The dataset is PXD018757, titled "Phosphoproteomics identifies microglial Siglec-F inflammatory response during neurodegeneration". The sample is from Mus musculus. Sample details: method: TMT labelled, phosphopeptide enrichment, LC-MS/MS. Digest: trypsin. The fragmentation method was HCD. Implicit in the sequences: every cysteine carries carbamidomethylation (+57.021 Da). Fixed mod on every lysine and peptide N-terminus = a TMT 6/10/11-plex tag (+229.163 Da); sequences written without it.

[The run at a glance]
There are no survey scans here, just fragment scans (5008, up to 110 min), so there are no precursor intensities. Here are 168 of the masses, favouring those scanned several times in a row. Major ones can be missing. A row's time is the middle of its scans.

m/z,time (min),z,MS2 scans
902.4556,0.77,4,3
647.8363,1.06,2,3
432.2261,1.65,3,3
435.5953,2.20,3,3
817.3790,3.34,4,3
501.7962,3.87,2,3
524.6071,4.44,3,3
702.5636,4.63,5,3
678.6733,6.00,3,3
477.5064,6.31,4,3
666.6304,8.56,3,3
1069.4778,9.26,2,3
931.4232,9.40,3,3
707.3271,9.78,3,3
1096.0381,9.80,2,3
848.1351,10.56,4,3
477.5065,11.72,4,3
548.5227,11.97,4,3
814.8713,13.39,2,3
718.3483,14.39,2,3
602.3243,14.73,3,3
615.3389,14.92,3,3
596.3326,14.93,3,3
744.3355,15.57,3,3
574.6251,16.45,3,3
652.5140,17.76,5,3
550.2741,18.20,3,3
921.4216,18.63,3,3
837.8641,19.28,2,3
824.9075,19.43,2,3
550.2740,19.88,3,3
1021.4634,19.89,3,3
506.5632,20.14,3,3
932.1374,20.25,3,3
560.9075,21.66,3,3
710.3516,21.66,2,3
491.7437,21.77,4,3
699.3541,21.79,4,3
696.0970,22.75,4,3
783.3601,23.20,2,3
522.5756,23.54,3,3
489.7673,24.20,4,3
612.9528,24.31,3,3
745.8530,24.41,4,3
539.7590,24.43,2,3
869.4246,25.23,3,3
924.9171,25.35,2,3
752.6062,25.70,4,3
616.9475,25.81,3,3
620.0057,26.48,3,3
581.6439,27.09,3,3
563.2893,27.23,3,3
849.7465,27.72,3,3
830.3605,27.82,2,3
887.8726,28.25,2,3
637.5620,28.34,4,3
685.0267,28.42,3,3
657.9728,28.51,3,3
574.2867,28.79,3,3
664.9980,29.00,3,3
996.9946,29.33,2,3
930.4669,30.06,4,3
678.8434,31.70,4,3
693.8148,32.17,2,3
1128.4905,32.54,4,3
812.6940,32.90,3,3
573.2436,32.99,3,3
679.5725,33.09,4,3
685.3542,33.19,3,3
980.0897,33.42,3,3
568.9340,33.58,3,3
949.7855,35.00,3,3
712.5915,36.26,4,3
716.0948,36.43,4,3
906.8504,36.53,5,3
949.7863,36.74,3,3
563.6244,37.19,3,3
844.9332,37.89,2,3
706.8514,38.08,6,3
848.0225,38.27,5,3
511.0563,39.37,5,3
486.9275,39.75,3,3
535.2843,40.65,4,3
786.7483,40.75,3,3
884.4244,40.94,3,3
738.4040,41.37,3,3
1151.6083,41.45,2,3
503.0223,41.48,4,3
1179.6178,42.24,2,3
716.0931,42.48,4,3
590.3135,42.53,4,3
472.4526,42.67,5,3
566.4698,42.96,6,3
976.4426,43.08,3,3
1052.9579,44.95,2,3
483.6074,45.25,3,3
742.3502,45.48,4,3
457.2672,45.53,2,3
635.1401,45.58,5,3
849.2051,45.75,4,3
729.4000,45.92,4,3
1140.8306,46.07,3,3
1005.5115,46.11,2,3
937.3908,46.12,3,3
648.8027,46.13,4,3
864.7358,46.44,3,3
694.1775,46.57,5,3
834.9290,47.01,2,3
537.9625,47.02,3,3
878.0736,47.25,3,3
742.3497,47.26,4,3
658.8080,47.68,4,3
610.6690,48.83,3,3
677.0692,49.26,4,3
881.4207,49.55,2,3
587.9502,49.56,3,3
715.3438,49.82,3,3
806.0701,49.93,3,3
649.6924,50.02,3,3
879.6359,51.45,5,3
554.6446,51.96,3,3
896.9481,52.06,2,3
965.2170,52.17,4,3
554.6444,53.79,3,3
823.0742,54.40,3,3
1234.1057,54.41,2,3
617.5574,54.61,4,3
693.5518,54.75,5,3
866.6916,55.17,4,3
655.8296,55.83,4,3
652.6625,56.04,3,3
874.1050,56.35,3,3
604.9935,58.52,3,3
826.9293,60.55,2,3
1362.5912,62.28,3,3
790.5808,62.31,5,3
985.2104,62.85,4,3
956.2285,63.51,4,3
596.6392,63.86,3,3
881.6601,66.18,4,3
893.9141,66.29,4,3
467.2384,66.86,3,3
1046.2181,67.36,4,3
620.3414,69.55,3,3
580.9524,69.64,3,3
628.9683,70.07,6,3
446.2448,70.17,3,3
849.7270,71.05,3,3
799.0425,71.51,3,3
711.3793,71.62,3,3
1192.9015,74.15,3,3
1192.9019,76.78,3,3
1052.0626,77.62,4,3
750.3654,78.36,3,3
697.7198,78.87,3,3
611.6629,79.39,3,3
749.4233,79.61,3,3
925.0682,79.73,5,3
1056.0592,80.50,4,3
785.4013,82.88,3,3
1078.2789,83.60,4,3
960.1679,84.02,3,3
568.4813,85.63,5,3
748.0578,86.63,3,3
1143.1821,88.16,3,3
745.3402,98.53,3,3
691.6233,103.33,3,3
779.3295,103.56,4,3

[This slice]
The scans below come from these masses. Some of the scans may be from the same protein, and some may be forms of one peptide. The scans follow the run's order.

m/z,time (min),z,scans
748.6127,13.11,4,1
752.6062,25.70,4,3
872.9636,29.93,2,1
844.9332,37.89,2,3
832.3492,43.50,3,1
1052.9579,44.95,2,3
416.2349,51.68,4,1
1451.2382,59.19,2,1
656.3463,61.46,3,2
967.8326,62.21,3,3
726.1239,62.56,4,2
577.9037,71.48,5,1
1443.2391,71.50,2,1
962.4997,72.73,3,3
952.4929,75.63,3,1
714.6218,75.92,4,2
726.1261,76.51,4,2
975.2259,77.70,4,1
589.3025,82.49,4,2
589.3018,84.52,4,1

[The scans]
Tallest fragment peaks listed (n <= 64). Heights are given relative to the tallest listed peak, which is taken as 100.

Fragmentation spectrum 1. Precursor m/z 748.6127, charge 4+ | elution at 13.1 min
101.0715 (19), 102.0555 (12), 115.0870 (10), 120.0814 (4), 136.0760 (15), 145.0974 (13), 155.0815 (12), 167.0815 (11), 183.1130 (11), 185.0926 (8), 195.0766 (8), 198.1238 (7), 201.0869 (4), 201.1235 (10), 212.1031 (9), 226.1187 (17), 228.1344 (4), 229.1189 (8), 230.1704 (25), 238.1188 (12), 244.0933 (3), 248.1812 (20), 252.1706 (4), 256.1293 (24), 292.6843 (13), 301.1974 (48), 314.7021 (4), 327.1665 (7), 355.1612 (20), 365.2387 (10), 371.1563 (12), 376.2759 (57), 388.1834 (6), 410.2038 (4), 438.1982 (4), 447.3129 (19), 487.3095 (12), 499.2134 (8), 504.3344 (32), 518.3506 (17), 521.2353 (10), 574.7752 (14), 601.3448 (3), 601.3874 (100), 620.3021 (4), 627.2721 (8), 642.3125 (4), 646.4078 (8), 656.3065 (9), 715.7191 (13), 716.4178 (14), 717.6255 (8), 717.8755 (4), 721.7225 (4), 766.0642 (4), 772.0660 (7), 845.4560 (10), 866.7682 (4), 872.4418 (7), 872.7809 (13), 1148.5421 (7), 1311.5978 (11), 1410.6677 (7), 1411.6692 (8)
Best candidate: M(+15.99)SDTDNSAEM(+15.99)PARCPSPNPAPGAK [possible]
Protein: Spermatogenic leucine zipper protein 1 (Spz1, Q99MY0), if the peptide is right
Identified fragments: Imm-E = 102.0555 | int(APG) = 226.1187 | intact tag = 230.1704 | y4-NH3 2+ = 292.6843 | y4 2+ = 301.1974 | y1 = 376.2759 | y2 = 447.3129 | y3-NH3 = 487.3095 | y3 = 504.3344 | y4 = 601.3874

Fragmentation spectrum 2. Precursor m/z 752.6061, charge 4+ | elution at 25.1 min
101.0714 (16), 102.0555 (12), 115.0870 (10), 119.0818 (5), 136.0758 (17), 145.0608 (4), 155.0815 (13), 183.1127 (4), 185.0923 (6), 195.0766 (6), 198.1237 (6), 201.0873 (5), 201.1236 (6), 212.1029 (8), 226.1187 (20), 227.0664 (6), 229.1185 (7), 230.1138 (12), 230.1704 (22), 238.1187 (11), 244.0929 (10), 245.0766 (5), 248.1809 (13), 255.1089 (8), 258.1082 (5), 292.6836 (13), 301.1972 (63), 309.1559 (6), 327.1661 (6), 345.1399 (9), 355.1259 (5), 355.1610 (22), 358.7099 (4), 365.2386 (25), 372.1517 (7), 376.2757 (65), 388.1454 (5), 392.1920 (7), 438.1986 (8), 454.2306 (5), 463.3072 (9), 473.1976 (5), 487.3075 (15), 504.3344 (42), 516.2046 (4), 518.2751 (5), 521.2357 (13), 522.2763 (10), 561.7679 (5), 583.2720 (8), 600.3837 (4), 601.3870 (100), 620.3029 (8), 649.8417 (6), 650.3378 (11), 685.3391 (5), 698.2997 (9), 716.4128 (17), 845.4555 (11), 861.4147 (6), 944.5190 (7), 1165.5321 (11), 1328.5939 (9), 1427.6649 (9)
Best candidate: SNSLT(+79.97)WYS(+79.97)EDSYVRSLEPGAK [unlikely]; SNSLT(+79.97)WY(+79.97)SEDSYVRSLEPGAK [unlikely]; SNSLT(+79.97)WYSEDS(+79.97)YVRSLEPGAK [unlikely]; SNSLT(+79.97)WYSEDSY(+79.97)VRSLEPGAK [unlikely]
Protein: Amyloid-beta A4 precursor protein-binding family B member 3 (Apbb3, Q8R1C9), if the peptide is right
Identified fragments (top candidate): Imm-E = 102.0555 | Imm-Y = 136.0758 | int(PGA) = 226.1187 | intact tag = 230.1704 | y4-NH3 2+ = 292.6836 | y4 2+ = 301.1972 | int(EPGA) = 355.1610 | y1 = 376.2757 | y3-NH3 = 487.3075 | y3 = 504.3344 | b3 = 518.2751 | y4 = 601.3870

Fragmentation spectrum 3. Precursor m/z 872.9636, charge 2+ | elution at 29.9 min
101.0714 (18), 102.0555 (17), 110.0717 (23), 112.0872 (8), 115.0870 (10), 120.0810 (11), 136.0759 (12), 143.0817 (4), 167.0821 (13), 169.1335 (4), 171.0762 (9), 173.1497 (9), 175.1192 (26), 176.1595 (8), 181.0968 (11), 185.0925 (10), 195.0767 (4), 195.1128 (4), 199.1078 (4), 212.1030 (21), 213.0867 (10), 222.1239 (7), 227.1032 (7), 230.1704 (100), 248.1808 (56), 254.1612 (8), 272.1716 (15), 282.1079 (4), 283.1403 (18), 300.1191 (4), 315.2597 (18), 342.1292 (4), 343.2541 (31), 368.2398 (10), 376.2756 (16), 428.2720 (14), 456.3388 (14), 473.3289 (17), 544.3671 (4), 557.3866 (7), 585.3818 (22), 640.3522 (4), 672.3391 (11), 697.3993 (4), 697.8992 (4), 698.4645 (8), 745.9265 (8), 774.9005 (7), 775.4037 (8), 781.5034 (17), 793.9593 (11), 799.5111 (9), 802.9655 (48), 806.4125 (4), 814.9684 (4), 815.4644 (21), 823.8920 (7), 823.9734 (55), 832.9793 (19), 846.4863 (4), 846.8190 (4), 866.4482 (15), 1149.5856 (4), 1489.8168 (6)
Best candidate: ILELT(+79.97)PEPDRPR [confident]
Protein: Cyclin-dependent kinase 13 (Cdk13, Q69ZA1)
Identified fragments: Imm-E = 102.0555 | Imm-R-NH3 = 112.0872 | y1 = 175.1192 | intact tag = 230.1704 | y2-H2O = 254.1612 | y2 = 272.1716 | a1 = 315.2597 | int(EPD) = 342.1292 | b1 = 343.2541 | y3 = 428.2720 | b2 = 456.3388 | a3 = 557.3866 | b3 = 585.3818 | y5 = 640.3522 | b4 = 698.4645 | b5-H3PO4 = 781.5034 | parent-H3PO4 2+ = 823.9734 | y7 = 866.4482

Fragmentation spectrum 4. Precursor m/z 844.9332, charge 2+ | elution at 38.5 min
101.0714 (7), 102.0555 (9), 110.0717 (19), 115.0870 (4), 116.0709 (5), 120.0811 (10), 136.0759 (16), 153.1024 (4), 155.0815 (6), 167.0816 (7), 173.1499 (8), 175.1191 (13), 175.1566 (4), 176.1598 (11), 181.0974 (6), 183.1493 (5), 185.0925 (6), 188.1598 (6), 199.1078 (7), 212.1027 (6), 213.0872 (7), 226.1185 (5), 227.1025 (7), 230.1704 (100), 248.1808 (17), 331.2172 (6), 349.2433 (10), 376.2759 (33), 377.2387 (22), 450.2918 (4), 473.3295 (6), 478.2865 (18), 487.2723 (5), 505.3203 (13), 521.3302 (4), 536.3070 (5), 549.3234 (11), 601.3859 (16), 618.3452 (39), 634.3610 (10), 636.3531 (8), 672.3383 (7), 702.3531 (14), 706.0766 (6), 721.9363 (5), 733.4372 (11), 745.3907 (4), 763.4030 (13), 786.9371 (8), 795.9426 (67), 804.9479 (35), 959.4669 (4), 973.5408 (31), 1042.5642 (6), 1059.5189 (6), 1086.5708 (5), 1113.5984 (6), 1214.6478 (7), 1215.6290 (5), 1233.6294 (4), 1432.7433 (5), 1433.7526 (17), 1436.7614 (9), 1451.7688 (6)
Best candidate: FTAS(+79.97)PLEEEK [confident]
Protein: Biliverdin reductase A (Blvra, Q9CY64)
Identified fragments: Imm-E = 102.0555 | Imm-F = 120.0811 | intact tag = 230.1704 | a1 = 349.2433 | y1 = 376.2759 | b1 = 377.2387 | a2 = 450.2918 | b2 = 478.2865 | y6 2+ = 487.2723 | y2 = 505.3203 | a3 = 521.3302 | b3 = 549.3234 | b4-H3PO4 = 618.3452 | y3 = 634.3610 | y4-H2O = 745.3907 | y4 = 763.4030 | parent-H3PO4 2+ = 795.9426 | y6 = 973.5408 | y7-H3PO4 = 1042.5642 | b8-H3PO4 = 1086.5708 | y8-H3PO4 = 1113.5984 | y9-H3PO4 = 1214.6478

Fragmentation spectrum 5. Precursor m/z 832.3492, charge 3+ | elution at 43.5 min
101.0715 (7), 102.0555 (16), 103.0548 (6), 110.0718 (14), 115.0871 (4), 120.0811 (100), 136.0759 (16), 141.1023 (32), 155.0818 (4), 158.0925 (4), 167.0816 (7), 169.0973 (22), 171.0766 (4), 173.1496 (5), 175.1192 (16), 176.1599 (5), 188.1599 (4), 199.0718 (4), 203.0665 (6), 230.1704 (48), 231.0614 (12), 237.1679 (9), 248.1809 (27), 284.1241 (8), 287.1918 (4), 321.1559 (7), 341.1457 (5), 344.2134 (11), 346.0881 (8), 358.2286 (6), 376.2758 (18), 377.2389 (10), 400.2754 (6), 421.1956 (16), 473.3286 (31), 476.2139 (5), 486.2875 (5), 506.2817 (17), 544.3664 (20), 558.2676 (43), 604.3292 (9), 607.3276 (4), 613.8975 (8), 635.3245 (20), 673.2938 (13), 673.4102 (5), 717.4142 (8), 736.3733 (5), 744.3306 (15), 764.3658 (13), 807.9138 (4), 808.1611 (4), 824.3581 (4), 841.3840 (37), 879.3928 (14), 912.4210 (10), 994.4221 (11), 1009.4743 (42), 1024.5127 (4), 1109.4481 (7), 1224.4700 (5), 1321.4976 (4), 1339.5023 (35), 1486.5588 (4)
Best candidate: FEEEDDDDDFPAPADGYYR [confident]
Protein: Synaptic vesicle glycoprotein 2A (Sv2a, Q9JIS5)
Identified fragments: Imm-E = 102.0555 | Imm-F = 120.0811 | Imm-Y = 136.0759 | int(PA-CO) = 141.1023 | y1-NH3 = 158.0925 | int(PA) = 169.0973 | y1 = 175.1192 | int(DD-CO) = 203.0665 | intact tag = 230.1704 | int(DD) = 231.0614 | int(PAD) = 284.1241 | y2-NH3 = 321.1559 | int(PADG) = 341.1457 | int(DDD) = 346.0881 | b1 = 377.2389 | y7 2+ = 421.1956 | b2 = 506.2817 | y4 = 558.2676 | a3 = 607.3276 | b3 = 635.3245 | y5 = 673.2938 | a4 = 736.3733 | y6 = 744.3306 | b4 = 764.3658 | y7-NH3 = 824.3581 | y7 = 841.3840 | b5 = 879.3928 | y8 = 912.4210 | b6 = 994.4221 | y9 = 1009.4743 | b7 = 1109.4481 | b8 = 1224.4700 | b9-H2O = 1321.4976 | b9 = 1339.5023 | b10 = 1486.5588

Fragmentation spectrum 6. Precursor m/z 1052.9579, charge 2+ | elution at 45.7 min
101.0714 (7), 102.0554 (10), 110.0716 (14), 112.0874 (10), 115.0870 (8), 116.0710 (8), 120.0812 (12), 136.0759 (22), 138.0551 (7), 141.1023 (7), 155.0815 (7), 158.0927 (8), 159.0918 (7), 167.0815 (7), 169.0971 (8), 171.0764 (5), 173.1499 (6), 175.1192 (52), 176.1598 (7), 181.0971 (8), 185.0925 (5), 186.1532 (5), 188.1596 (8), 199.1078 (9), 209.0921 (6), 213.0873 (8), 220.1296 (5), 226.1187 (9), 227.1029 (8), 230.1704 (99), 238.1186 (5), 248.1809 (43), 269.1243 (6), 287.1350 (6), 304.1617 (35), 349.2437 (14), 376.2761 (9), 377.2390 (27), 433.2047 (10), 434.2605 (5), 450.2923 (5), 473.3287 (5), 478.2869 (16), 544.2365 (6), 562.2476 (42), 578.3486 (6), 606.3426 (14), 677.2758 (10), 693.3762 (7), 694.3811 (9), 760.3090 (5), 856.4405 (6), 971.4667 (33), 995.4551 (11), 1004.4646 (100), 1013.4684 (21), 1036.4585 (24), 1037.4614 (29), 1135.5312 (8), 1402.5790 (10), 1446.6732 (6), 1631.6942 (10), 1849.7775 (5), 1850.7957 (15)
Best candidate: FTQSYDYLT(+79.97)DEEER [confident]
Protein: RUN domain-containing protein 3A (Rundc3a, O08576)
Identified fragments: Imm-Q = 101.0714 | Imm-E = 102.0554 | Imm-R-NH3 = 112.0874 | Imm-F = 120.0812 | Imm-Y = 136.0759 | y1-NH3 = 158.0927 | y1 = 175.1192 | intact tag = 230.1704 | y2-NH3 = 287.1350 | y2 = 304.1617 | a1 = 349.2437 | b1 = 377.2390 | y3 = 433.2047 | a2 = 450.2923 | b2 = 478.2869 | y4-H2O = 544.2365 | y4 = 562.2476 | a3 = 578.3486 | b3 = 606.3426 | y5 = 677.2758 | b4 = 693.3762 | y6-H3PO4 = 760.3090 | b5 = 856.4405 | b6 = 971.4667 | y8-H3PO4 = 1036.4585 | y8-H3PO4 isotope = 1037.4614

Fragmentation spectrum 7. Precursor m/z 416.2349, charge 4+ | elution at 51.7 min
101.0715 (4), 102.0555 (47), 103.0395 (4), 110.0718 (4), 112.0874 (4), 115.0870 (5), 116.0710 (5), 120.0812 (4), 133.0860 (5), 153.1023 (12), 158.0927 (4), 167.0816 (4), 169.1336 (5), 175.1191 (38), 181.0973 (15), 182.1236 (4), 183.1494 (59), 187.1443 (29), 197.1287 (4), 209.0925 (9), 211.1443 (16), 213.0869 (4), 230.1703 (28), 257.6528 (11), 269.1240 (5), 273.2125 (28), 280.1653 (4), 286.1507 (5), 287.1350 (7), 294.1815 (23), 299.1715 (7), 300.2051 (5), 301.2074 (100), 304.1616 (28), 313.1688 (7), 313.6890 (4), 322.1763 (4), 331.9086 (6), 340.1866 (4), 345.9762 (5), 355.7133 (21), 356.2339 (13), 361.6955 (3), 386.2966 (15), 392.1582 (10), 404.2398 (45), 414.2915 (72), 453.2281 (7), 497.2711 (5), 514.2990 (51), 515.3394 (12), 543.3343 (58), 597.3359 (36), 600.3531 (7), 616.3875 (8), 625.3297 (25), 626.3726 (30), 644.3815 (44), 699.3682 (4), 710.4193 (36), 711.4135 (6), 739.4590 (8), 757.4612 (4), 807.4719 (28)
Best candidate: ALETIPIT(+79.97)PIER [confident]
Protein: Bridge-like lipid transfer protein family member 1 (Bltp1, A2AAE1)
Identified fragments: Imm-E = 102.0555 | Imm-R-NH3 = 112.0874 | y1-NH3 = 158.0927 | y1 = 175.1191 | int(IP-CO) = 183.1494 | int(IP) = 211.1443 | intact tag = 230.1703 | y4 2+ = 257.6528 | a1 = 273.2125 | y2-H2O = 286.1507 | y2-NH3 = 287.1350 | y5-H3PO4 2+ = 299.1715 | b1 = 301.2074 | y2 = 304.1616 | int(PIE-H2O) = 322.1763 | int(PIE) = 340.1866 | y6-H3PO4 2+ = 355.7133 | a2 = 386.2966 | int(PIT(+79.97)) = 392.1582 | y7-H3PO4 2+ = 404.2398 | b2 = 414.2915 | y7 2+ = 453.2281 | y4-NH3 = 497.2711 | y4 = 514.2990 | a3 = 515.3394 | b3 = 543.3343 | y5-H3PO4 = 597.3359 | a4 = 616.3875 | b4-H2O = 626.3726 | b4 = 644.3815 | y6-H3PO4 = 710.4193 | b5-H2O = 739.4590 | b5 = 757.4612 | y7-H3PO4 = 807.4719

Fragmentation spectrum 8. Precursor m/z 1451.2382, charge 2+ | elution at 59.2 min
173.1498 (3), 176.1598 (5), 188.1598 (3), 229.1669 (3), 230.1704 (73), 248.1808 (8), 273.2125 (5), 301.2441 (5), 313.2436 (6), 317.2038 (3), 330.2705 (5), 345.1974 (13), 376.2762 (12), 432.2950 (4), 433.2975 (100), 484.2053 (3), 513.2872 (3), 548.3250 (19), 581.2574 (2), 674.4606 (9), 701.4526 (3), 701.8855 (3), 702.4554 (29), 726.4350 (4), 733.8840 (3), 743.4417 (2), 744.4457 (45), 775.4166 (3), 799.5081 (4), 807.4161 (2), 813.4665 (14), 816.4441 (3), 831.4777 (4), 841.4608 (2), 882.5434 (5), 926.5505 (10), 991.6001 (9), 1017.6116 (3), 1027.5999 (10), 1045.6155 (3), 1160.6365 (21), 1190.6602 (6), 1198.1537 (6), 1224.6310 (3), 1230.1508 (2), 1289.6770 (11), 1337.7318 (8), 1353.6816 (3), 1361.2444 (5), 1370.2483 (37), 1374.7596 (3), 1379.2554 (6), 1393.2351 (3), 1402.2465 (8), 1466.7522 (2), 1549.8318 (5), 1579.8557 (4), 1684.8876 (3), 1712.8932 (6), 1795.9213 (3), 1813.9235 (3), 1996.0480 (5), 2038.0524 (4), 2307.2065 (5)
Best candidate: DKPM(+15.99)YDEIFYTLS(+79.97)PVDGK [probable]
Protein: EH domain-containing protein 3 (Ehd3, Q9QXY6)
Identified fragments: intact tag = 230.1704 | a1 = 317.2038 | b1 = 345.1974 | y1 = 376.2762 | y2 = 433.2975 | y3 = 548.3250 | a2 = 674.4606 | b2 = 702.4554 | y5-H2O = 726.4350 | y5 = 744.4457 | b3 = 799.5081 | b9 2+ = 807.4161 | y6-H3PO4 = 813.4665 | b4-CH4SO = 882.5434 | y7-H3PO4 = 926.5505 | y8-H3PO4 = 1027.5999 | b5-CH4SO = 1045.6155 | b6-CH4SO = 1160.6365 | y9-H3PO4 = 1190.6602 | b6 = 1224.6310 | y17-H3PO4 2+ = 1230.1508 | b7-CH4SO = 1289.6770 | y10-H3PO4 = 1337.7318 | b7 = 1353.6816 | parent-H3PO4 2+ = 1402.2465 | b8 = 1466.7522 | b9-CH4SO = 1549.8318 | y12-H3PO4 = 1579.8557 | b10-CH4SO = 1712.8932

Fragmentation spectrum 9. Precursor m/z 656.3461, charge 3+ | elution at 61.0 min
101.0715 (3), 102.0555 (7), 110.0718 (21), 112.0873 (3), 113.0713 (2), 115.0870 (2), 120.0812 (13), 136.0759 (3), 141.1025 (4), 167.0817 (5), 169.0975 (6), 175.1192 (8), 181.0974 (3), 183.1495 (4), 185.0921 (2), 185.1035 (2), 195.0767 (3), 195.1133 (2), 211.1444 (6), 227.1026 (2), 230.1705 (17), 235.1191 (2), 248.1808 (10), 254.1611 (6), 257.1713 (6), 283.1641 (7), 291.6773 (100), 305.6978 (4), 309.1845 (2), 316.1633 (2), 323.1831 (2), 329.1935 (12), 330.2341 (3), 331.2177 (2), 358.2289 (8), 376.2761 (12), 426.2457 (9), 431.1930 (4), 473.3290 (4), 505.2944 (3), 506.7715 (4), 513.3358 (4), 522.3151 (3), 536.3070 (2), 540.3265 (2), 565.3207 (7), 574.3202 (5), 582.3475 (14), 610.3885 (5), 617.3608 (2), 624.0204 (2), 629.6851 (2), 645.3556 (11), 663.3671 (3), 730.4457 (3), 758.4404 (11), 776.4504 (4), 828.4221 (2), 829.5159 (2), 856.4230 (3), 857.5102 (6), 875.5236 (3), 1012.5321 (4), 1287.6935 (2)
Best candidate: QFS(+79.97)ALVPAFDPRPGR [confident]
Protein: E3 ubiquitin-protein ligase HECTD1 (Hectd1, Q69ZR2)
Identified fragments: Imm-Q = 101.0715 | Imm-R-NH3 = 112.0873 | Imm-F = 120.0812 | int(PA-CO) = 141.1025 | int(PA) = 169.0975 | y1 = 175.1192 | intact tag = 230.1705 | int(PR) = 254.1611 | y5-NH3 2+ = 283.1641 | y5 2+ = 291.6773 | int(PAF) = 316.1633 | y3 = 329.1935 | a1 = 330.2341 | b1 = 358.2289 | int(PAFD) = 431.1930 | b2 = 505.2944 | y9 2+ = 506.7715 | y5-NH3 = 565.3207 | b3-H3PO4 = 574.3202 | y5 = 582.3475 | b4-H3PO4 = 645.3556 | b5-H3PO4 = 758.4404 | a5 = 828.4221 | b5 = 856.4230 | b6-H3PO4 = 857.5102 | y9 = 1012.5321 | b10-H3PO4 = 1287.6935

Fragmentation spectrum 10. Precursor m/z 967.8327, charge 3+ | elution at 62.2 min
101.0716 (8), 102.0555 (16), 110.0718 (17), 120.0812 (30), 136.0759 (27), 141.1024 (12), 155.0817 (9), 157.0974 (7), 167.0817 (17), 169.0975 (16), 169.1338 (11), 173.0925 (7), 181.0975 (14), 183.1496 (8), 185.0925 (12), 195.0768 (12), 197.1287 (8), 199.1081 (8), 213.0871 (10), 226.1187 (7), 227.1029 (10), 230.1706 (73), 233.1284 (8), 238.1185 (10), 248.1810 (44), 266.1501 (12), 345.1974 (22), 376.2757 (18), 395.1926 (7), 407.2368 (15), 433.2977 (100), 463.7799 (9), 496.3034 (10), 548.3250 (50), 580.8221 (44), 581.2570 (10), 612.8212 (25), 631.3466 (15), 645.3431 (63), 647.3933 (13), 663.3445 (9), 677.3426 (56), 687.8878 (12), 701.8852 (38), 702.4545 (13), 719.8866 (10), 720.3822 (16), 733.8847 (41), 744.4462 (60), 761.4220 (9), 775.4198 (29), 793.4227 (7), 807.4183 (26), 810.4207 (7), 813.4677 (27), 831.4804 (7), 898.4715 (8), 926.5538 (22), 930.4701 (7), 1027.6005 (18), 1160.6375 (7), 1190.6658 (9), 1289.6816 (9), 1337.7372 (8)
The same neutral mass as scan 8, in a different charge state, but 3 min later. Recurring here: that scan's b1, b2, b9 2+, y1, y2, y3 and y5.
Best candidate: DKPM(+15.99)YDEIFYTLS(+79.97)PVDGK [confident]
Protein: EH domain-containing protein 3 (Ehd3, Q9QXY6)
Identified fragments: Imm-E = 102.0555 | Imm-F = 120.0812 | Imm-Y = 136.0759 | int(PV-CO) = 169.1338 | int(PV) = 197.1287 | intact tag = 230.1706 | y3-NH3 2+ = 266.1501 | b1 = 345.1974 | y1 = 376.2757 | y6-H3PO4 2+ = 407.2368 | y2 = 433.2977 | y7-H3PO4 2+ = 463.7799 | y3 = 548.3250 | b6 2+ = 612.8212 | y4 = 647.3933 | b7 2+ = 677.3426 | b2 = 702.4545 | b8 2+ = 733.8847 | y5 = 744.4462 | b9 2+ = 807.4183 | y6-H3PO4 = 813.4677 | y7-H3PO4 = 926.5538 | b11-H2O 2+ = 930.4701 | y8-H3PO4 = 1027.6005 | b6-CH4SO = 1160.6375 | y9-H3PO4 = 1190.6658 | b7-CH4SO = 1289.6816 | y10-H3PO4 = 1337.7372

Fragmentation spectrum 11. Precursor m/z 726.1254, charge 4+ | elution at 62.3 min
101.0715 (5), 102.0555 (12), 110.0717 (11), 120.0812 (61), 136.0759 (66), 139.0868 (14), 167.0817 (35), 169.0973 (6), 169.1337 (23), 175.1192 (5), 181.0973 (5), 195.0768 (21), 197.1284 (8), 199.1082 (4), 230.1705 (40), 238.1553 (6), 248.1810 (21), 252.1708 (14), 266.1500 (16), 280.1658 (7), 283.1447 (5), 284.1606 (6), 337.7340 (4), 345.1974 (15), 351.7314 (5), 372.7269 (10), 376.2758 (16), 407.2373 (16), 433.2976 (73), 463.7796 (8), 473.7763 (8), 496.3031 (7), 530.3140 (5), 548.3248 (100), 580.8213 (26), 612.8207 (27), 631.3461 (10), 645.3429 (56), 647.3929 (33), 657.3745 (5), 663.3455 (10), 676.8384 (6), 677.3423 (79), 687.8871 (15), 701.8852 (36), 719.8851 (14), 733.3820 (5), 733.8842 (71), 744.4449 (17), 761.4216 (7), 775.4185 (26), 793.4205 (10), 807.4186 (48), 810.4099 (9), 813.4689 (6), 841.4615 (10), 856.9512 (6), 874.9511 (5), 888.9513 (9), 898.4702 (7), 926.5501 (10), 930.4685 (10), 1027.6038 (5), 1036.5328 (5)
Same neutral mass as scan 10, in a different charge state and at about the same time. Shared peaks include that scan's b7 2+, b8 2+, b9 2+, y1, y2, y3, y4 and y5.
Best candidate: DKPM(+15.99)YDEIFYTLS(+79.97)PVDGK [confident]
Protein: EH domain-containing protein 3 (Ehd3, Q9QXY6)
Identified fragments: Imm-E = 102.0555 | Imm-F = 120.0812 | Imm-Y = 136.0759 | int(PV-CO) = 169.1337 | int(PV) = 197.1284 | intact tag = 230.1705 | y3-NH3 2+ = 266.1500 | b1 = 345.1974 | b2 2+ = 351.7314 | y5 2+ = 372.7269 | y1 = 376.2758 | y6-H3PO4 2+ = 407.2373 | y2 = 433.2976 | y7-H3PO4 2+ = 463.7796 | b4 2+ = 473.7763 | y3-H2O = 530.3140 | y3 = 548.3248 | b6 2+ = 612.8207 | y4 = 647.3929 | b7 2+ = 677.3423 | b8 2+ = 733.8842 | y5 = 744.4449 | b9 2+ = 807.4186 | y6-H3PO4 = 813.4689 | b10 2+ = 888.9513 | y7-H3PO4 = 926.5501 | b11-H2O 2+ = 930.4685 | y8-H3PO4 = 1027.6038

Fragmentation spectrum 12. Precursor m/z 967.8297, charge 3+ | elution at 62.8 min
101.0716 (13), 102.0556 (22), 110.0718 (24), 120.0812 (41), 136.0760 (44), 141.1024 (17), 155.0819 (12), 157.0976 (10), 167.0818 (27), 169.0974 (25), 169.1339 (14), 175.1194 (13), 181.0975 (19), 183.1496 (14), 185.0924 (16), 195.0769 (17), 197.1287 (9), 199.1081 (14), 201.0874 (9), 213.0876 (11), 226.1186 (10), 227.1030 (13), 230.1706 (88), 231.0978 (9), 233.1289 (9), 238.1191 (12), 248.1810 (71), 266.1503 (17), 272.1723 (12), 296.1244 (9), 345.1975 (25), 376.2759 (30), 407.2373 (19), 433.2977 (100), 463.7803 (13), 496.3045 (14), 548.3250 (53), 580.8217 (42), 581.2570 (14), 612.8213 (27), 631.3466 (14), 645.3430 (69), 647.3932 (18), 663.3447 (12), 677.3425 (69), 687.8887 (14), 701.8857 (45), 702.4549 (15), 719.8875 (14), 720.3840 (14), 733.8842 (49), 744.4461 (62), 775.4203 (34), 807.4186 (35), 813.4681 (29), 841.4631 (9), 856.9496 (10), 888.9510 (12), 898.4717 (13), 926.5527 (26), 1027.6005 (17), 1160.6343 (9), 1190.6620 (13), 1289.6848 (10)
The same neutral mass as scan 11, in a different charge state. The peaks in common include scan 11's b8 2+, b9 2+, b10 2+, y1, y2, y3, y4 and y5.
Best candidate: DKPM(+15.99)YDEIFYTLS(+79.97)PVDGK [confident]
Protein: EH domain-containing protein 3 (Ehd3, Q9QXY6)
Identified fragments: Imm-E = 102.0556 | Imm-F = 120.0812 | Imm-Y = 136.0760 | int(PV-CO) = 169.1339 | int(PV) = 197.1287 | intact tag = 230.1706 | y3-NH3 2+ = 266.1503 | b1 = 345.1975 | y1 = 376.2759 | y6-H3PO4 2+ = 407.2373 | y2 = 433.2977 | y7-H3PO4 2+ = 463.7803 | y3 = 548.3250 | b6 2+ = 612.8213 | y4 = 647.3932 | b7 2+ = 677.3425 | b2 = 702.4549 | b8 2+ = 733.8842 | y5 = 744.4461 | b9 2+ = 807.4186 | y6-H3PO4 = 813.4681 | b10 2+ = 888.9510 | y7-H3PO4 = 926.5527 | y8-H3PO4 = 1027.6005 | b6-CH4SO = 1160.6343 | y9-H3PO4 = 1190.6620 | b7-CH4SO = 1289.6848

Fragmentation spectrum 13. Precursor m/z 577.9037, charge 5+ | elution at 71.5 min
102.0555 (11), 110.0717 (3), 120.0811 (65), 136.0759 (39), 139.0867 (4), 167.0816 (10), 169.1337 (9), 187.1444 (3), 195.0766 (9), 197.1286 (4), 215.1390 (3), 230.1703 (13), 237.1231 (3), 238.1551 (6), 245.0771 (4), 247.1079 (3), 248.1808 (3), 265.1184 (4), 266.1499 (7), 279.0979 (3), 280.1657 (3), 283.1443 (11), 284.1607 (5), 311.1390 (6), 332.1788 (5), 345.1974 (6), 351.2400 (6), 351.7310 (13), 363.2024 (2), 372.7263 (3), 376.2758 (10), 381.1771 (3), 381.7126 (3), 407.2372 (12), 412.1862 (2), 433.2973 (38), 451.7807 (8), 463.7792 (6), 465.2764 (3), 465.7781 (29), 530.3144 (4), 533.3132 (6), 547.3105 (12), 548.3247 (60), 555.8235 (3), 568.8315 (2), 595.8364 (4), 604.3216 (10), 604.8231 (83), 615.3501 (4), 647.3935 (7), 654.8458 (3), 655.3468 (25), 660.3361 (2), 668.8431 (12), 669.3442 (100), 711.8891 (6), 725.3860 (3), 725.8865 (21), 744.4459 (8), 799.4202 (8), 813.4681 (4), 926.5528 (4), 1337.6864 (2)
Against scan 8, the neutral mass is about 15.98 Da lighter. Recurring here: scan 8's b1, y1, y2, y3 and y5. Moved by the same mass, divided by the ion's charge: that scan's b7 to 1337.6864, b9 2+ to 799.4202.
Best candidate: DKPMYDEIFYTLS(+79.97)PVDGK [confident]
Protein: EH domain-containing protein 3 (Ehd3, Q9QXY6)
Identified fragments: Imm-E = 102.0555 | Imm-F = 120.0811 | Imm-Y = 136.0759 | int(PV-CO) = 169.1337 | int(TL-CO) = 187.1444 | int(PV) = 197.1286 | int(TL) = 215.1390 | intact tag = 230.1703 | int(YT-CO) = 237.1231 | int(DE) = 245.0771 | int(YT-H2O) = 247.1079 | int(YT) = 265.1184 | y3-NH3 2+ = 266.1499 | int(YD) = 279.0979 | int(FY-CO) = 283.1443 | int(FY) = 311.1390 | b1 = 345.1974 | b2 2+ = 351.7310 | y5 2+ = 372.7263 | y1 = 376.2758 | y6-H3PO4 2+ = 407.2372 | int(FYT) = 412.1862 | y2 = 433.2973 | y7-H3PO4 2+ = 463.7792 | b4 2+ = 465.7781 | y3-H2O = 530.3144 | b5 2+ = 547.3105 | y3 = 548.3247 | y9-H3PO4 2+ = 595.8364 | b6 2+ = 604.8231 | y4 = 647.3935 | b7-H2O 2+ = 660.3361 | b7 2+ = 669.3442 | b8 2+ = 725.8865 | y5 = 744.4459 | b9 2+ = 799.4202 | y6-H3PO4 = 813.4681 | y7-H3PO4 = 926.5528 | b7 = 1337.6864

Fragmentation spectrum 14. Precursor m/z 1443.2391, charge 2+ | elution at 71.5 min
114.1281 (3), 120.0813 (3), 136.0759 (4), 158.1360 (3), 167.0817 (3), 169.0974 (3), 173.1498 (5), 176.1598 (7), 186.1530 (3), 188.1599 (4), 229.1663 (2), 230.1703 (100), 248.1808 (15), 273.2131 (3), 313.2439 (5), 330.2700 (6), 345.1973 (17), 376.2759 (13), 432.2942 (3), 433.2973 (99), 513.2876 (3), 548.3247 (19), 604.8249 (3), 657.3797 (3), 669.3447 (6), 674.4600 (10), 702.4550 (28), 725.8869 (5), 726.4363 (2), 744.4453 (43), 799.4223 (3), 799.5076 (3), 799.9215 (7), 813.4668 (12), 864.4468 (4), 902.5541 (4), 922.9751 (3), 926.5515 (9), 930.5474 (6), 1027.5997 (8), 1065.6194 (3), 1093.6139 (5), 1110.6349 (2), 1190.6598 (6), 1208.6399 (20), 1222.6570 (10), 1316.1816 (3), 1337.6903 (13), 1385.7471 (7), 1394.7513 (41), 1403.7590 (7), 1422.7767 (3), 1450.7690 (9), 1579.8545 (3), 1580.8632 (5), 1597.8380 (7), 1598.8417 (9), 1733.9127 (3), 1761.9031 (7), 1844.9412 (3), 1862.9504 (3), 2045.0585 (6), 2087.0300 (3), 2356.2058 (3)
Same neutral mass as scan 13, at another charge and at about the same time. Recurring here: that scan's b1, b7, b9 2+, y1, y2, y3 and y5.
Best candidate: DKPMYDEIFYTLS(+79.97)PVDGK [confident]
Protein: EH domain-containing protein 3 (Ehd3, Q9QXY6)
Identified fragments: Imm-F = 120.0813 | Imm-Y = 136.0759 | intact tag = 230.1703 | b1 = 345.1973 | y1 = 376.2759 | y2 = 433.2973 | y3 = 548.3247 | a2 = 674.4600 | b2 = 702.4550 | y5-H2O = 726.4363 | y5 = 744.4453 | b9 2+ = 799.4223 | b3 = 799.5076 | y6-H3PO4 = 813.4668 | a4 = 902.5541 | y7-H3PO4 = 926.5515 | b4 = 930.5474 | y8-H3PO4 = 1027.5997 | a5 = 1065.6194 | b5 = 1093.6139 | y9-H3PO4 = 1190.6598 | b6 = 1208.6399 | b7 = 1337.6903 | a8 = 1422.7767 | b8 = 1450.7690 | b9 = 1597.8380 | b9 isotope = 1598.8417

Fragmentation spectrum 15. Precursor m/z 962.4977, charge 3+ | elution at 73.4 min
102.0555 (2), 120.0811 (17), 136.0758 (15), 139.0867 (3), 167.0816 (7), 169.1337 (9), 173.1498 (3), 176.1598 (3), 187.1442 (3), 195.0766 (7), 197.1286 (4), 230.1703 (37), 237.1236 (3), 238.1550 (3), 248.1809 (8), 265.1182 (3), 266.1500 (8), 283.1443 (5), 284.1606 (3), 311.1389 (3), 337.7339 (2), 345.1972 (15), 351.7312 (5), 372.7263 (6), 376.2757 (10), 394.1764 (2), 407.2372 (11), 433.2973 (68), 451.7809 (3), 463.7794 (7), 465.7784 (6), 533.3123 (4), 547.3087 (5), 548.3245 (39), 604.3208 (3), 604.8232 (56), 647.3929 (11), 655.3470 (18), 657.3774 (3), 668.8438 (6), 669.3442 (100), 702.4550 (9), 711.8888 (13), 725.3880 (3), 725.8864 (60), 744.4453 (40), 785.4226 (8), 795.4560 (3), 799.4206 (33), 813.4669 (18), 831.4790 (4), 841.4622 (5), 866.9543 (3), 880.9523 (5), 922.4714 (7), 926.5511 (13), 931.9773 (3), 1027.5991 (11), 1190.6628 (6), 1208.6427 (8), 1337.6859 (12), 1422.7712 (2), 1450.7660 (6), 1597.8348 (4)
The same neutral mass as scan 14, in a different charge state, but 2 min later. Shared peaks include scan 14's b7, b8, b9, b9 2+, y1, y2, y3 and y5.
Best candidate: DKPMYDEIFYTLS(+79.97)PVDGK [confident]
Protein: EH domain-containing protein 3 (Ehd3, Q9QXY6)
Identified fragments: Imm-E = 102.0555 | Imm-F = 120.0811 | Imm-Y = 136.0758 | int(PV-CO) = 169.1337 | int(PV) = 197.1286 | intact tag = 230.1703 | int(YT-CO) = 237.1236 | int(YT) = 265.1182 | y3-NH3 2+ = 266.1500 | int(FY-CO) = 283.1443 | int(FY) = 311.1389 | b1 = 345.1972 | b2 2+ = 351.7312 | y5 2+ = 372.7263 | y1 = 376.2757 | y6-H3PO4 2+ = 407.2372 | y2 = 433.2973 | y7-H3PO4 2+ = 463.7794 | b4 2+ = 465.7784 | b5 2+ = 547.3087 | y3 = 548.3245 | b6 2+ = 604.8232 | y4 = 647.3929 | b7 2+ = 669.3442 | b2 = 702.4550 | b8 2+ = 725.8864 | y5 = 744.4453 | b9 2+ = 799.4206 | y6-H3PO4 = 813.4669 | b10 2+ = 880.9523 | b11-H2O 2+ = 922.4714 | y7-H3PO4 = 926.5511 | y8-H3PO4 = 1027.5991 | y9-H3PO4 = 1190.6628 | b6 = 1208.6427 | b7 = 1337.6859 | a8 = 1422.7712 | b8 = 1450.7660 | b9 = 1597.8348

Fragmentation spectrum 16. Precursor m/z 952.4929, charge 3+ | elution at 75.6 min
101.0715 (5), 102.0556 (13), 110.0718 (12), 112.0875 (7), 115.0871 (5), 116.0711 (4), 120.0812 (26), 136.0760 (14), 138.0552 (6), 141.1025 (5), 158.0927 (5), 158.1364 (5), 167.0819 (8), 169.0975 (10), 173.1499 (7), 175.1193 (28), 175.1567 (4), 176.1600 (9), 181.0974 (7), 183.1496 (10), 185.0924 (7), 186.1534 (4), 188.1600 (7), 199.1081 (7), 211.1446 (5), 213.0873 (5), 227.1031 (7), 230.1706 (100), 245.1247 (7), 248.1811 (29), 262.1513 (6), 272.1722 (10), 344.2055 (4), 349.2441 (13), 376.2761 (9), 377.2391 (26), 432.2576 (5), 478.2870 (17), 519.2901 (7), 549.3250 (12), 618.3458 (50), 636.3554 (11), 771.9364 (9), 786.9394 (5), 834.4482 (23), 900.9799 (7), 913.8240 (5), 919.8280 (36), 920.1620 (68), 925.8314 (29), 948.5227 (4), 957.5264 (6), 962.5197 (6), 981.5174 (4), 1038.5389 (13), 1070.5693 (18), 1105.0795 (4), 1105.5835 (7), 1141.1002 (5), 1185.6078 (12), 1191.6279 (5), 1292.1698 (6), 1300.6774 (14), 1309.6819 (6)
Relative to scan 4, the neutral mass is about 1166.61 Da heavier. Shared peaks include scan 4's b1, b2 and b3. Moved by the same mass, divided by the ion's charge: scan 4's y6 2+ to 1070.5693 (y17 2+ here).
Best candidate: FTAS(+79.97)PLEEEKFGFPAFSGISR [confident]
Protein: Biliverdin reductase A (Blvra, Q9CY64)
Identified fragments: Imm-E = 102.0556 | Imm-R-NH3 = 112.0875 | Imm-F = 120.0812 | int(PA-CO) = 141.1025 | y1-NH3 = 158.0927 | int(PA) = 169.0975 | y1 = 175.1193 | int(PL-CO) = 183.1496 | int(PL) = 211.1446 | intact tag = 230.1706 | y2-NH3 = 245.1247 | y2 = 262.1513 | a1 = 349.2441 | b1 = 377.2391 | y4 = 432.2576 | b2 = 478.2870 | y5 = 519.2901 | b3 = 549.3250 | b4-H3PO4 = 618.3458 | y12 2+ = 771.9364 | b10-H3PO4 2+ = 786.9394 | y8 = 834.4482 | y14 2+ = 900.9799 | parent-H3PO4 3+ = 919.8280 | parent-H3PO4 3+ isotope = 920.1620 | b7-H3PO4 = 957.5264 | b13-H3PO4 2+ = 962.5197 | y9 = 981.5174 | y10 = 1038.5389 | y17 2+ = 1070.5693 | y18-H3PO4 2+ = 1105.0795 | y18-H3PO4 2+ isotope = 1105.5835 | y11 = 1185.6078

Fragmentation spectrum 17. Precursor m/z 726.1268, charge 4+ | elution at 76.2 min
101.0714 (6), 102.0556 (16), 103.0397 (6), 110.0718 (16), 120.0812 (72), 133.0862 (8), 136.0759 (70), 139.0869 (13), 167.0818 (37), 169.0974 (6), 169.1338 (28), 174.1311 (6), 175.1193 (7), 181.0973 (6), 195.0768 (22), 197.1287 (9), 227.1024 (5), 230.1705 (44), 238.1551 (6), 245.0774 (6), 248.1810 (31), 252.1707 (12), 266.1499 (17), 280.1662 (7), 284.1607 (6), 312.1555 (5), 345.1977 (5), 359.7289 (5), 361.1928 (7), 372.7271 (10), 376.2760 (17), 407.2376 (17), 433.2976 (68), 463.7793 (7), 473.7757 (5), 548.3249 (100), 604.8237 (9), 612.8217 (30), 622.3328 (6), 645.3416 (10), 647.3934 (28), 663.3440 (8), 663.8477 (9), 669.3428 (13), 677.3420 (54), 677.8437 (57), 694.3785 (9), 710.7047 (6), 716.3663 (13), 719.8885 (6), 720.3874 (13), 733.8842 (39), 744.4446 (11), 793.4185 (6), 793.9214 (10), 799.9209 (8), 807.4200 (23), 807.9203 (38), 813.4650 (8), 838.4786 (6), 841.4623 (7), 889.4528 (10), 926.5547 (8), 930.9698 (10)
Same neutral mass as scan 10, at another charge, but 14 min later. Shared peaks include that scan's b7 2+, b8 2+, b9 2+, y1, y2, y3, y4 and y5.
Best candidate: DKPM(+15.99)YDEIFYTLS(+79.97)PVDGK [confident]
Protein: EH domain-containing protein 3 (Ehd3, Q9QXY6)
Identified fragments: Imm-E = 102.0556 | Imm-F = 120.0812 | Imm-Y = 136.0759 | int(PV-CO) = 169.1338 | int(PV) = 197.1287 | intact tag = 230.1705 | int(DE) = 245.0774 | y3-NH3 2+ = 266.1499 | int(PVD) = 312.1555 | b1 = 345.1977 | y5 2+ = 372.7271 | y1 = 376.2760 | y6-H3PO4 2+ = 407.2376 | y2 = 433.2976 | y7-H3PO4 2+ = 463.7793 | b4 2+ = 473.7757 | y3 = 548.3249 | b6 2+ = 612.8217 | y4 = 647.3934 | b7 2+ = 677.3420 | b7 2+ isotope = 677.8437 | b8 2+ = 733.8842 | y5 = 744.4446 | b9 2+ = 807.4200 | b9 2+ isotope = 807.9203 | y6-H3PO4 = 813.4650 | y7-H3PO4 = 926.5547 | b11-NH3 2+ = 930.9698

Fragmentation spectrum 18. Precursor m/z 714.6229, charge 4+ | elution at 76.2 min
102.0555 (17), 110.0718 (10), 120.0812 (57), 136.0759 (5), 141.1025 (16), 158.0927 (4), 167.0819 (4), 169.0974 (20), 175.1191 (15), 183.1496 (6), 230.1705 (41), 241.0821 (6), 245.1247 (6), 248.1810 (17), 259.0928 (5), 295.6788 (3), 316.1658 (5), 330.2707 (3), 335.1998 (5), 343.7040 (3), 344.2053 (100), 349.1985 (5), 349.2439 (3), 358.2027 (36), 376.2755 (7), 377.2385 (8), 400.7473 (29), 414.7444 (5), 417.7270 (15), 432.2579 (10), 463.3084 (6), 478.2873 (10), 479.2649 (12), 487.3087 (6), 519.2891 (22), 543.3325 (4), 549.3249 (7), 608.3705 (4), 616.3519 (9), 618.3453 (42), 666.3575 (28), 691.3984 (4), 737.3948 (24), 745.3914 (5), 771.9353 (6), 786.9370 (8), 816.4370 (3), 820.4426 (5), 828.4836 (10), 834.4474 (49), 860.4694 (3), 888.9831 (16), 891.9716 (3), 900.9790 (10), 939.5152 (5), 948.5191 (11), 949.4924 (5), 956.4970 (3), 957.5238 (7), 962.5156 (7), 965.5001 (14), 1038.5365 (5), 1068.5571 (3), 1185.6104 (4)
The same neutral mass as scan 16, at another charge. Shared peaks include scan 16's y1, y4, y5, y8, y10, y11, y12 2+ and y14 2+.
Best candidate: FTAS(+79.97)PLEEEKFGFPAFSGISR [confident]
Protein: Biliverdin reductase A (Blvra, Q9CY64)
Identified fragments: Imm-E = 102.0555 | Imm-F = 120.0812 | int(PA-CO) = 141.1025 | y1-NH3 = 158.0927 | int(PA) = 169.0974 | y1 = 175.1191 | intact tag = 230.1705 | int(EE-H2O) = 241.0821 | y2-NH3 = 245.1247 | int(EE) = 259.0928 | int(FPA) = 316.1658 | a1 = 349.2439 | b1 = 377.2385 | y8 2+ = 417.7270 | y4 = 432.2579 | b2 = 478.2873 | int(EK) = 487.3087 | y5 = 519.2891 | b3 = 549.3249 | int(EEK) = 616.3519 | b4-H3PO4 = 618.3453 | y6 = 666.3575 | int(EKFG) = 691.3984 | y7 = 737.3948 | int(EEEK) = 745.3914 | y12 2+ = 771.9353 | b10-H3PO4 2+ = 786.9370 | y8-H2O = 816.4370 | b6-H3PO4 = 828.4836 | y8 = 834.4474 | b11-H3PO4 2+ = 860.4694 | b12-H3PO4 2+ = 888.9831 | y14-H2O 2+ = 891.9716 | y14 2+ = 900.9790 | y15-H2O 2+ = 956.4970 | b7-H3PO4 = 957.5238 | b13-H3PO4 2+ = 962.5156 | y15 2+ = 965.5001 | y10 = 1038.5365 | y11 = 1185.6104

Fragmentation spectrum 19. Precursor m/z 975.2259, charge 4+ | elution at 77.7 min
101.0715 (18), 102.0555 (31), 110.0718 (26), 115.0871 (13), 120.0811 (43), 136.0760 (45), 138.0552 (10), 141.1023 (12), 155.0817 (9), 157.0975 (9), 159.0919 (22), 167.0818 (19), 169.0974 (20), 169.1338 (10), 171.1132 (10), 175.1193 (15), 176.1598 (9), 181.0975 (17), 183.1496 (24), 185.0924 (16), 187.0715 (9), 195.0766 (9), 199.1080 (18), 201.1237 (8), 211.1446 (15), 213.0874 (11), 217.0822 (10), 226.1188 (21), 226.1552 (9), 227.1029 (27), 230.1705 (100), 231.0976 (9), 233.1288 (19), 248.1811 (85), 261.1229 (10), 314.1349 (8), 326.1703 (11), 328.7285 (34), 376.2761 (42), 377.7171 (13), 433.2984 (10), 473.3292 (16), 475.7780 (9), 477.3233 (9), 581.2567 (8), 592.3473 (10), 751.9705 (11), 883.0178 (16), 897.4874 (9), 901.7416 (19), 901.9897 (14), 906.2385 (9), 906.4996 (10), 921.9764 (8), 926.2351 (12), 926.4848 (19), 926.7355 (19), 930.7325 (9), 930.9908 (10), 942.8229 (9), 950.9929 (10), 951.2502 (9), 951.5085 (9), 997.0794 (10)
Best candidate: KS(+79.97)PVFS(+79.97)DEDS(+79.97)DLDFDIGKLEQQTK [likely]
Protein: U3 small nucleolar ribonucleoprotein protein MPP10 (Mphosph10, Q810V0), if the peptide is right
Identified fragments: Imm-Q = 101.0715 | Imm-E = 102.0555 | Imm-F = 120.0811 | intact tag = 230.1705 | b2-H3PO4 2+ = 328.7285 | y1 = 376.2761 | b2 2+ = 377.7171 | b4 2+ = 475.7780 | y2 = 477.3233 | y9 2+ = 751.9705 | y11 2+ = 883.0178 | y13 2+ = 997.0794

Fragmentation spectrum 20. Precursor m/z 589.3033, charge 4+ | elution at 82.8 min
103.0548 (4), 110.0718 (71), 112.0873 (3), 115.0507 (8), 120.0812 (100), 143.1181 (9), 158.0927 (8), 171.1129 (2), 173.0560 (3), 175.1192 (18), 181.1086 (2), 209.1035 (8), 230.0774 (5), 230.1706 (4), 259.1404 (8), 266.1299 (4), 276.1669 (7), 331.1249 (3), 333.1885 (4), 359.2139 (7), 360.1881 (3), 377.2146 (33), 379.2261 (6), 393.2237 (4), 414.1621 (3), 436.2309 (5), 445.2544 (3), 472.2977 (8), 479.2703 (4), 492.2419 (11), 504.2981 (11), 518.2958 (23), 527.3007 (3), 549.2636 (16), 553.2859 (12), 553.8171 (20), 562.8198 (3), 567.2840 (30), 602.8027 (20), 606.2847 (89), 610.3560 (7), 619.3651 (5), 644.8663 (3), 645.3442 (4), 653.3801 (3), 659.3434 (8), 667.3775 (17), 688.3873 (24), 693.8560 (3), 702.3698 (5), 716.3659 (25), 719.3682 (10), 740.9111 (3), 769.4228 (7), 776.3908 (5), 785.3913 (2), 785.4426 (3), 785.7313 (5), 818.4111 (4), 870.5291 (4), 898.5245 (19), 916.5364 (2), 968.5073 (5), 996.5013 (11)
Best candidate: ELFS(+79.97)PLHALNFGIGGDTTR [confident]
Protein: Platelet-activating factor acetylhydrolase IB subunit alpha2 (Pafah1b2, Q61206)
Identified fragments: Imm-H = 110.0718 | Imm-R-NH3 = 112.0873 | int(GG) = 115.0507 | Imm-F = 120.0812 | int(GI-CO) = 143.1181 | y1-NH3 = 158.0927 | int(GI) = 171.1129 | int(GD) = 173.0560 | y1 = 175.1192 | int(HA-CO) = 181.1086 | int(HA) = 209.1035 | int(GGD) = 230.0774 | intact tag = 230.1706 | y2-NH3 = 259.1404 | y5-H2O 2+ = 266.1299 | y2 = 276.1669 | int(GGDT) = 331.1249 | b1 = 359.2139 | y7 2+ = 360.1881 | y3 = 377.2146 | int(HALN) = 436.2309 | b2 = 472.2977 | y4 = 492.2419 | b7-H3PO4 2+ = 518.2958 | y5 = 549.2636 | b8-H3PO4 2+ = 553.8171 | b7 2+ = 567.2840 | b8 2+ = 602.8027 | y6 = 606.2847 | b9-H3PO4 2+ = 610.3560 | b3 = 619.3651 | b9 2+ = 659.3434 | b10-H3PO4 2+ = 667.3775 | b4-H3PO4 = 688.3873 | b10 2+ = 716.3659 | y7 = 719.3682 | b11-H3PO4 2+ = 740.9111 | b12-H3PO4 2+ = 769.4228 | y8 = 776.3908 | b5-H3PO4 = 785.4426 | b12 2+ = 818.4111 | b6-H3PO4 = 898.5245 | a6 = 968.5073 | b6 = 996.5013

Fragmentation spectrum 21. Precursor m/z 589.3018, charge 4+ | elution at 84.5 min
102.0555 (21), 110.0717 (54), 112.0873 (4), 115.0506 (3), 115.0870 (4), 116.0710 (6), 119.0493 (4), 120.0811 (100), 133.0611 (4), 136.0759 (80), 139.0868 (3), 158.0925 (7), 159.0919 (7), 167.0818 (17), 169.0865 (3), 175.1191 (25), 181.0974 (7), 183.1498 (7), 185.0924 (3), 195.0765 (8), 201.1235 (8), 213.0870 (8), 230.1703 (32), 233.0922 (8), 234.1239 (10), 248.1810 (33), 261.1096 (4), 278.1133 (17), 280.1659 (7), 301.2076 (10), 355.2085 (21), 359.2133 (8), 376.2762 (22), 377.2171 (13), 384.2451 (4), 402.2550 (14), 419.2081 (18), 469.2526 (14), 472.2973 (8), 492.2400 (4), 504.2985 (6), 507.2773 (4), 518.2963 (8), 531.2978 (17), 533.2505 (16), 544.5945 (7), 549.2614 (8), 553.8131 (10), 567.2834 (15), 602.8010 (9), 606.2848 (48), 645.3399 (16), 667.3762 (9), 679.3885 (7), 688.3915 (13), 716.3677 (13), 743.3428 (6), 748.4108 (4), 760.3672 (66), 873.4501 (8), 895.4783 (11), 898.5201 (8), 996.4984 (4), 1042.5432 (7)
Same precursor as scan 20, but 2 min later. Recurring here: that scan's b7 2+, b8 2+, b10 2+, y1, y3, y4, y5 and y6.
Best candidate: ELFS(+79.97)PLHALNFGIGGDTTR [confident]
Protein: Platelet-activating factor acetylhydrolase IB subunit alpha2 (Pafah1b2, Q61206)
Identified fragments: Imm-E = 102.0555 | Imm-H = 110.0717 | Imm-R-NH3 = 112.0873 | Imm-F = 120.0811 | y1-NH3 = 158.0925 | y1 = 175.1191 | intact tag = 230.1703 | b1 = 359.2133 | y3 = 377.2171 | b2 = 472.2973 | y4 = 492.2400 | b7-H3PO4 2+ = 518.2963 | y5 = 549.2614 | b8-H3PO4 2+ = 553.8131 | b7 2+ = 567.2834 | b8 2+ = 602.8010 | y6 = 606.2848 | b10-H3PO4 2+ = 667.3762 | b4-H3PO4 = 688.3915 | b10 2+ = 716.3677 | b6-H3PO4 = 898.5201 | b6 = 996.4984

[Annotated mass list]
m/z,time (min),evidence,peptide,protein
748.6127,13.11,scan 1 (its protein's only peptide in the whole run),M(+15.99)SDTDNSAEM(+15.99)PARCPSPNPAPGAK (uncertain),"Spz1, if the peptide is right (rests on one peptide)"
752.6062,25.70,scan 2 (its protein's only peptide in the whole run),SNSLT(+79.97)WYS(+79.97)EDSYVRSLEPGAK (only a guess),"Apbb3, if the peptide is right (rests on one peptide)"
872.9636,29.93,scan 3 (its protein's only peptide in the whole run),ILELT(+79.97)PEPDRPR,Cdk13 (rests on one peptide)
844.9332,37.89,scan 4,FTAS(+79.97)PLEEEK,Blvra
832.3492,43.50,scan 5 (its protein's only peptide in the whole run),FEEEDDDDDFPAPADGYYR,Sv2a (rests on one peptide)
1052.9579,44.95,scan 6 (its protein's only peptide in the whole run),FTQSYDYLT(+79.97)DEEER,Rundc3a (rests on one peptide)
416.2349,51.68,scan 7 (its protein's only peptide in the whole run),ALETIPIT(+79.97)PIER,Bltp1 (rests on one peptide)
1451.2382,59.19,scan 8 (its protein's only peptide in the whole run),DKPM(+15.99)YDEIFYTLS(+79.97)PVDGK,Ehd3 (rests on one peptide)
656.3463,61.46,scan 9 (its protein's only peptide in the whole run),QFS(+79.97)ALVPAFDPRPGR,Hectd1 (rests on one peptide)
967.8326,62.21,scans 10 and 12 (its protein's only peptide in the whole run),DKPM(+15.99)YDEIFYTLS(+79.97)PVDGK,Ehd3 (rests on one peptide)
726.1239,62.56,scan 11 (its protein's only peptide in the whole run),DKPM(+15.99)YDEIFYTLS(+79.97)PVDGK,Ehd3 (rests on one peptide)
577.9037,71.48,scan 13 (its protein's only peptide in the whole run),DKPMYDEIFYTLS(+79.97)PVDGK,Ehd3 (rests on one peptide)
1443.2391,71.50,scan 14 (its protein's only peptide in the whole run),DKPMYDEIFYTLS(+79.97)PVDGK,Ehd3 (rests on one peptide)
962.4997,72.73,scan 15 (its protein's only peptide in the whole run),DKPMYDEIFYTLS(+79.97)PVDGK,Ehd3 (rests on one peptide)
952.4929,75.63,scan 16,FTAS(+79.97)PLEEEKFGFPAFSGISR,Blvra
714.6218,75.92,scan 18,FTAS(+79.97)PLEEEKFGFPAFSGISR,Blvra
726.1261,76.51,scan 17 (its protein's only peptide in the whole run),DKPM(+15.99)YDEIFYTLS(+79.97)PVDGK,Ehd3 (rests on one peptide)
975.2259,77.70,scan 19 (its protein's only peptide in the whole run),KS(+79.97)PVFS(+79.97)DEDS(+79.97)DLDFDIGKLEQQTK (uncertain),"Mphosph10, if the peptide is right (rests on one peptide)"
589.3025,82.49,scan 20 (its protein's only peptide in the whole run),ELFS(+79.97)PLHALNFGIGGDTTR,Pafah1b2 (rests on one peptide)
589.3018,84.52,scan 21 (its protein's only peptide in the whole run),ELFS(+79.97)PLHALNFGIGGDTTR,Pafah1b2 (rests on one peptide)

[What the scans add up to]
- Scans 4, 16 and 18: 2 peptides of Biliverdin reductase A (Blvra, Q9CY64). These scans cover residues 151-171 of its 295 residues.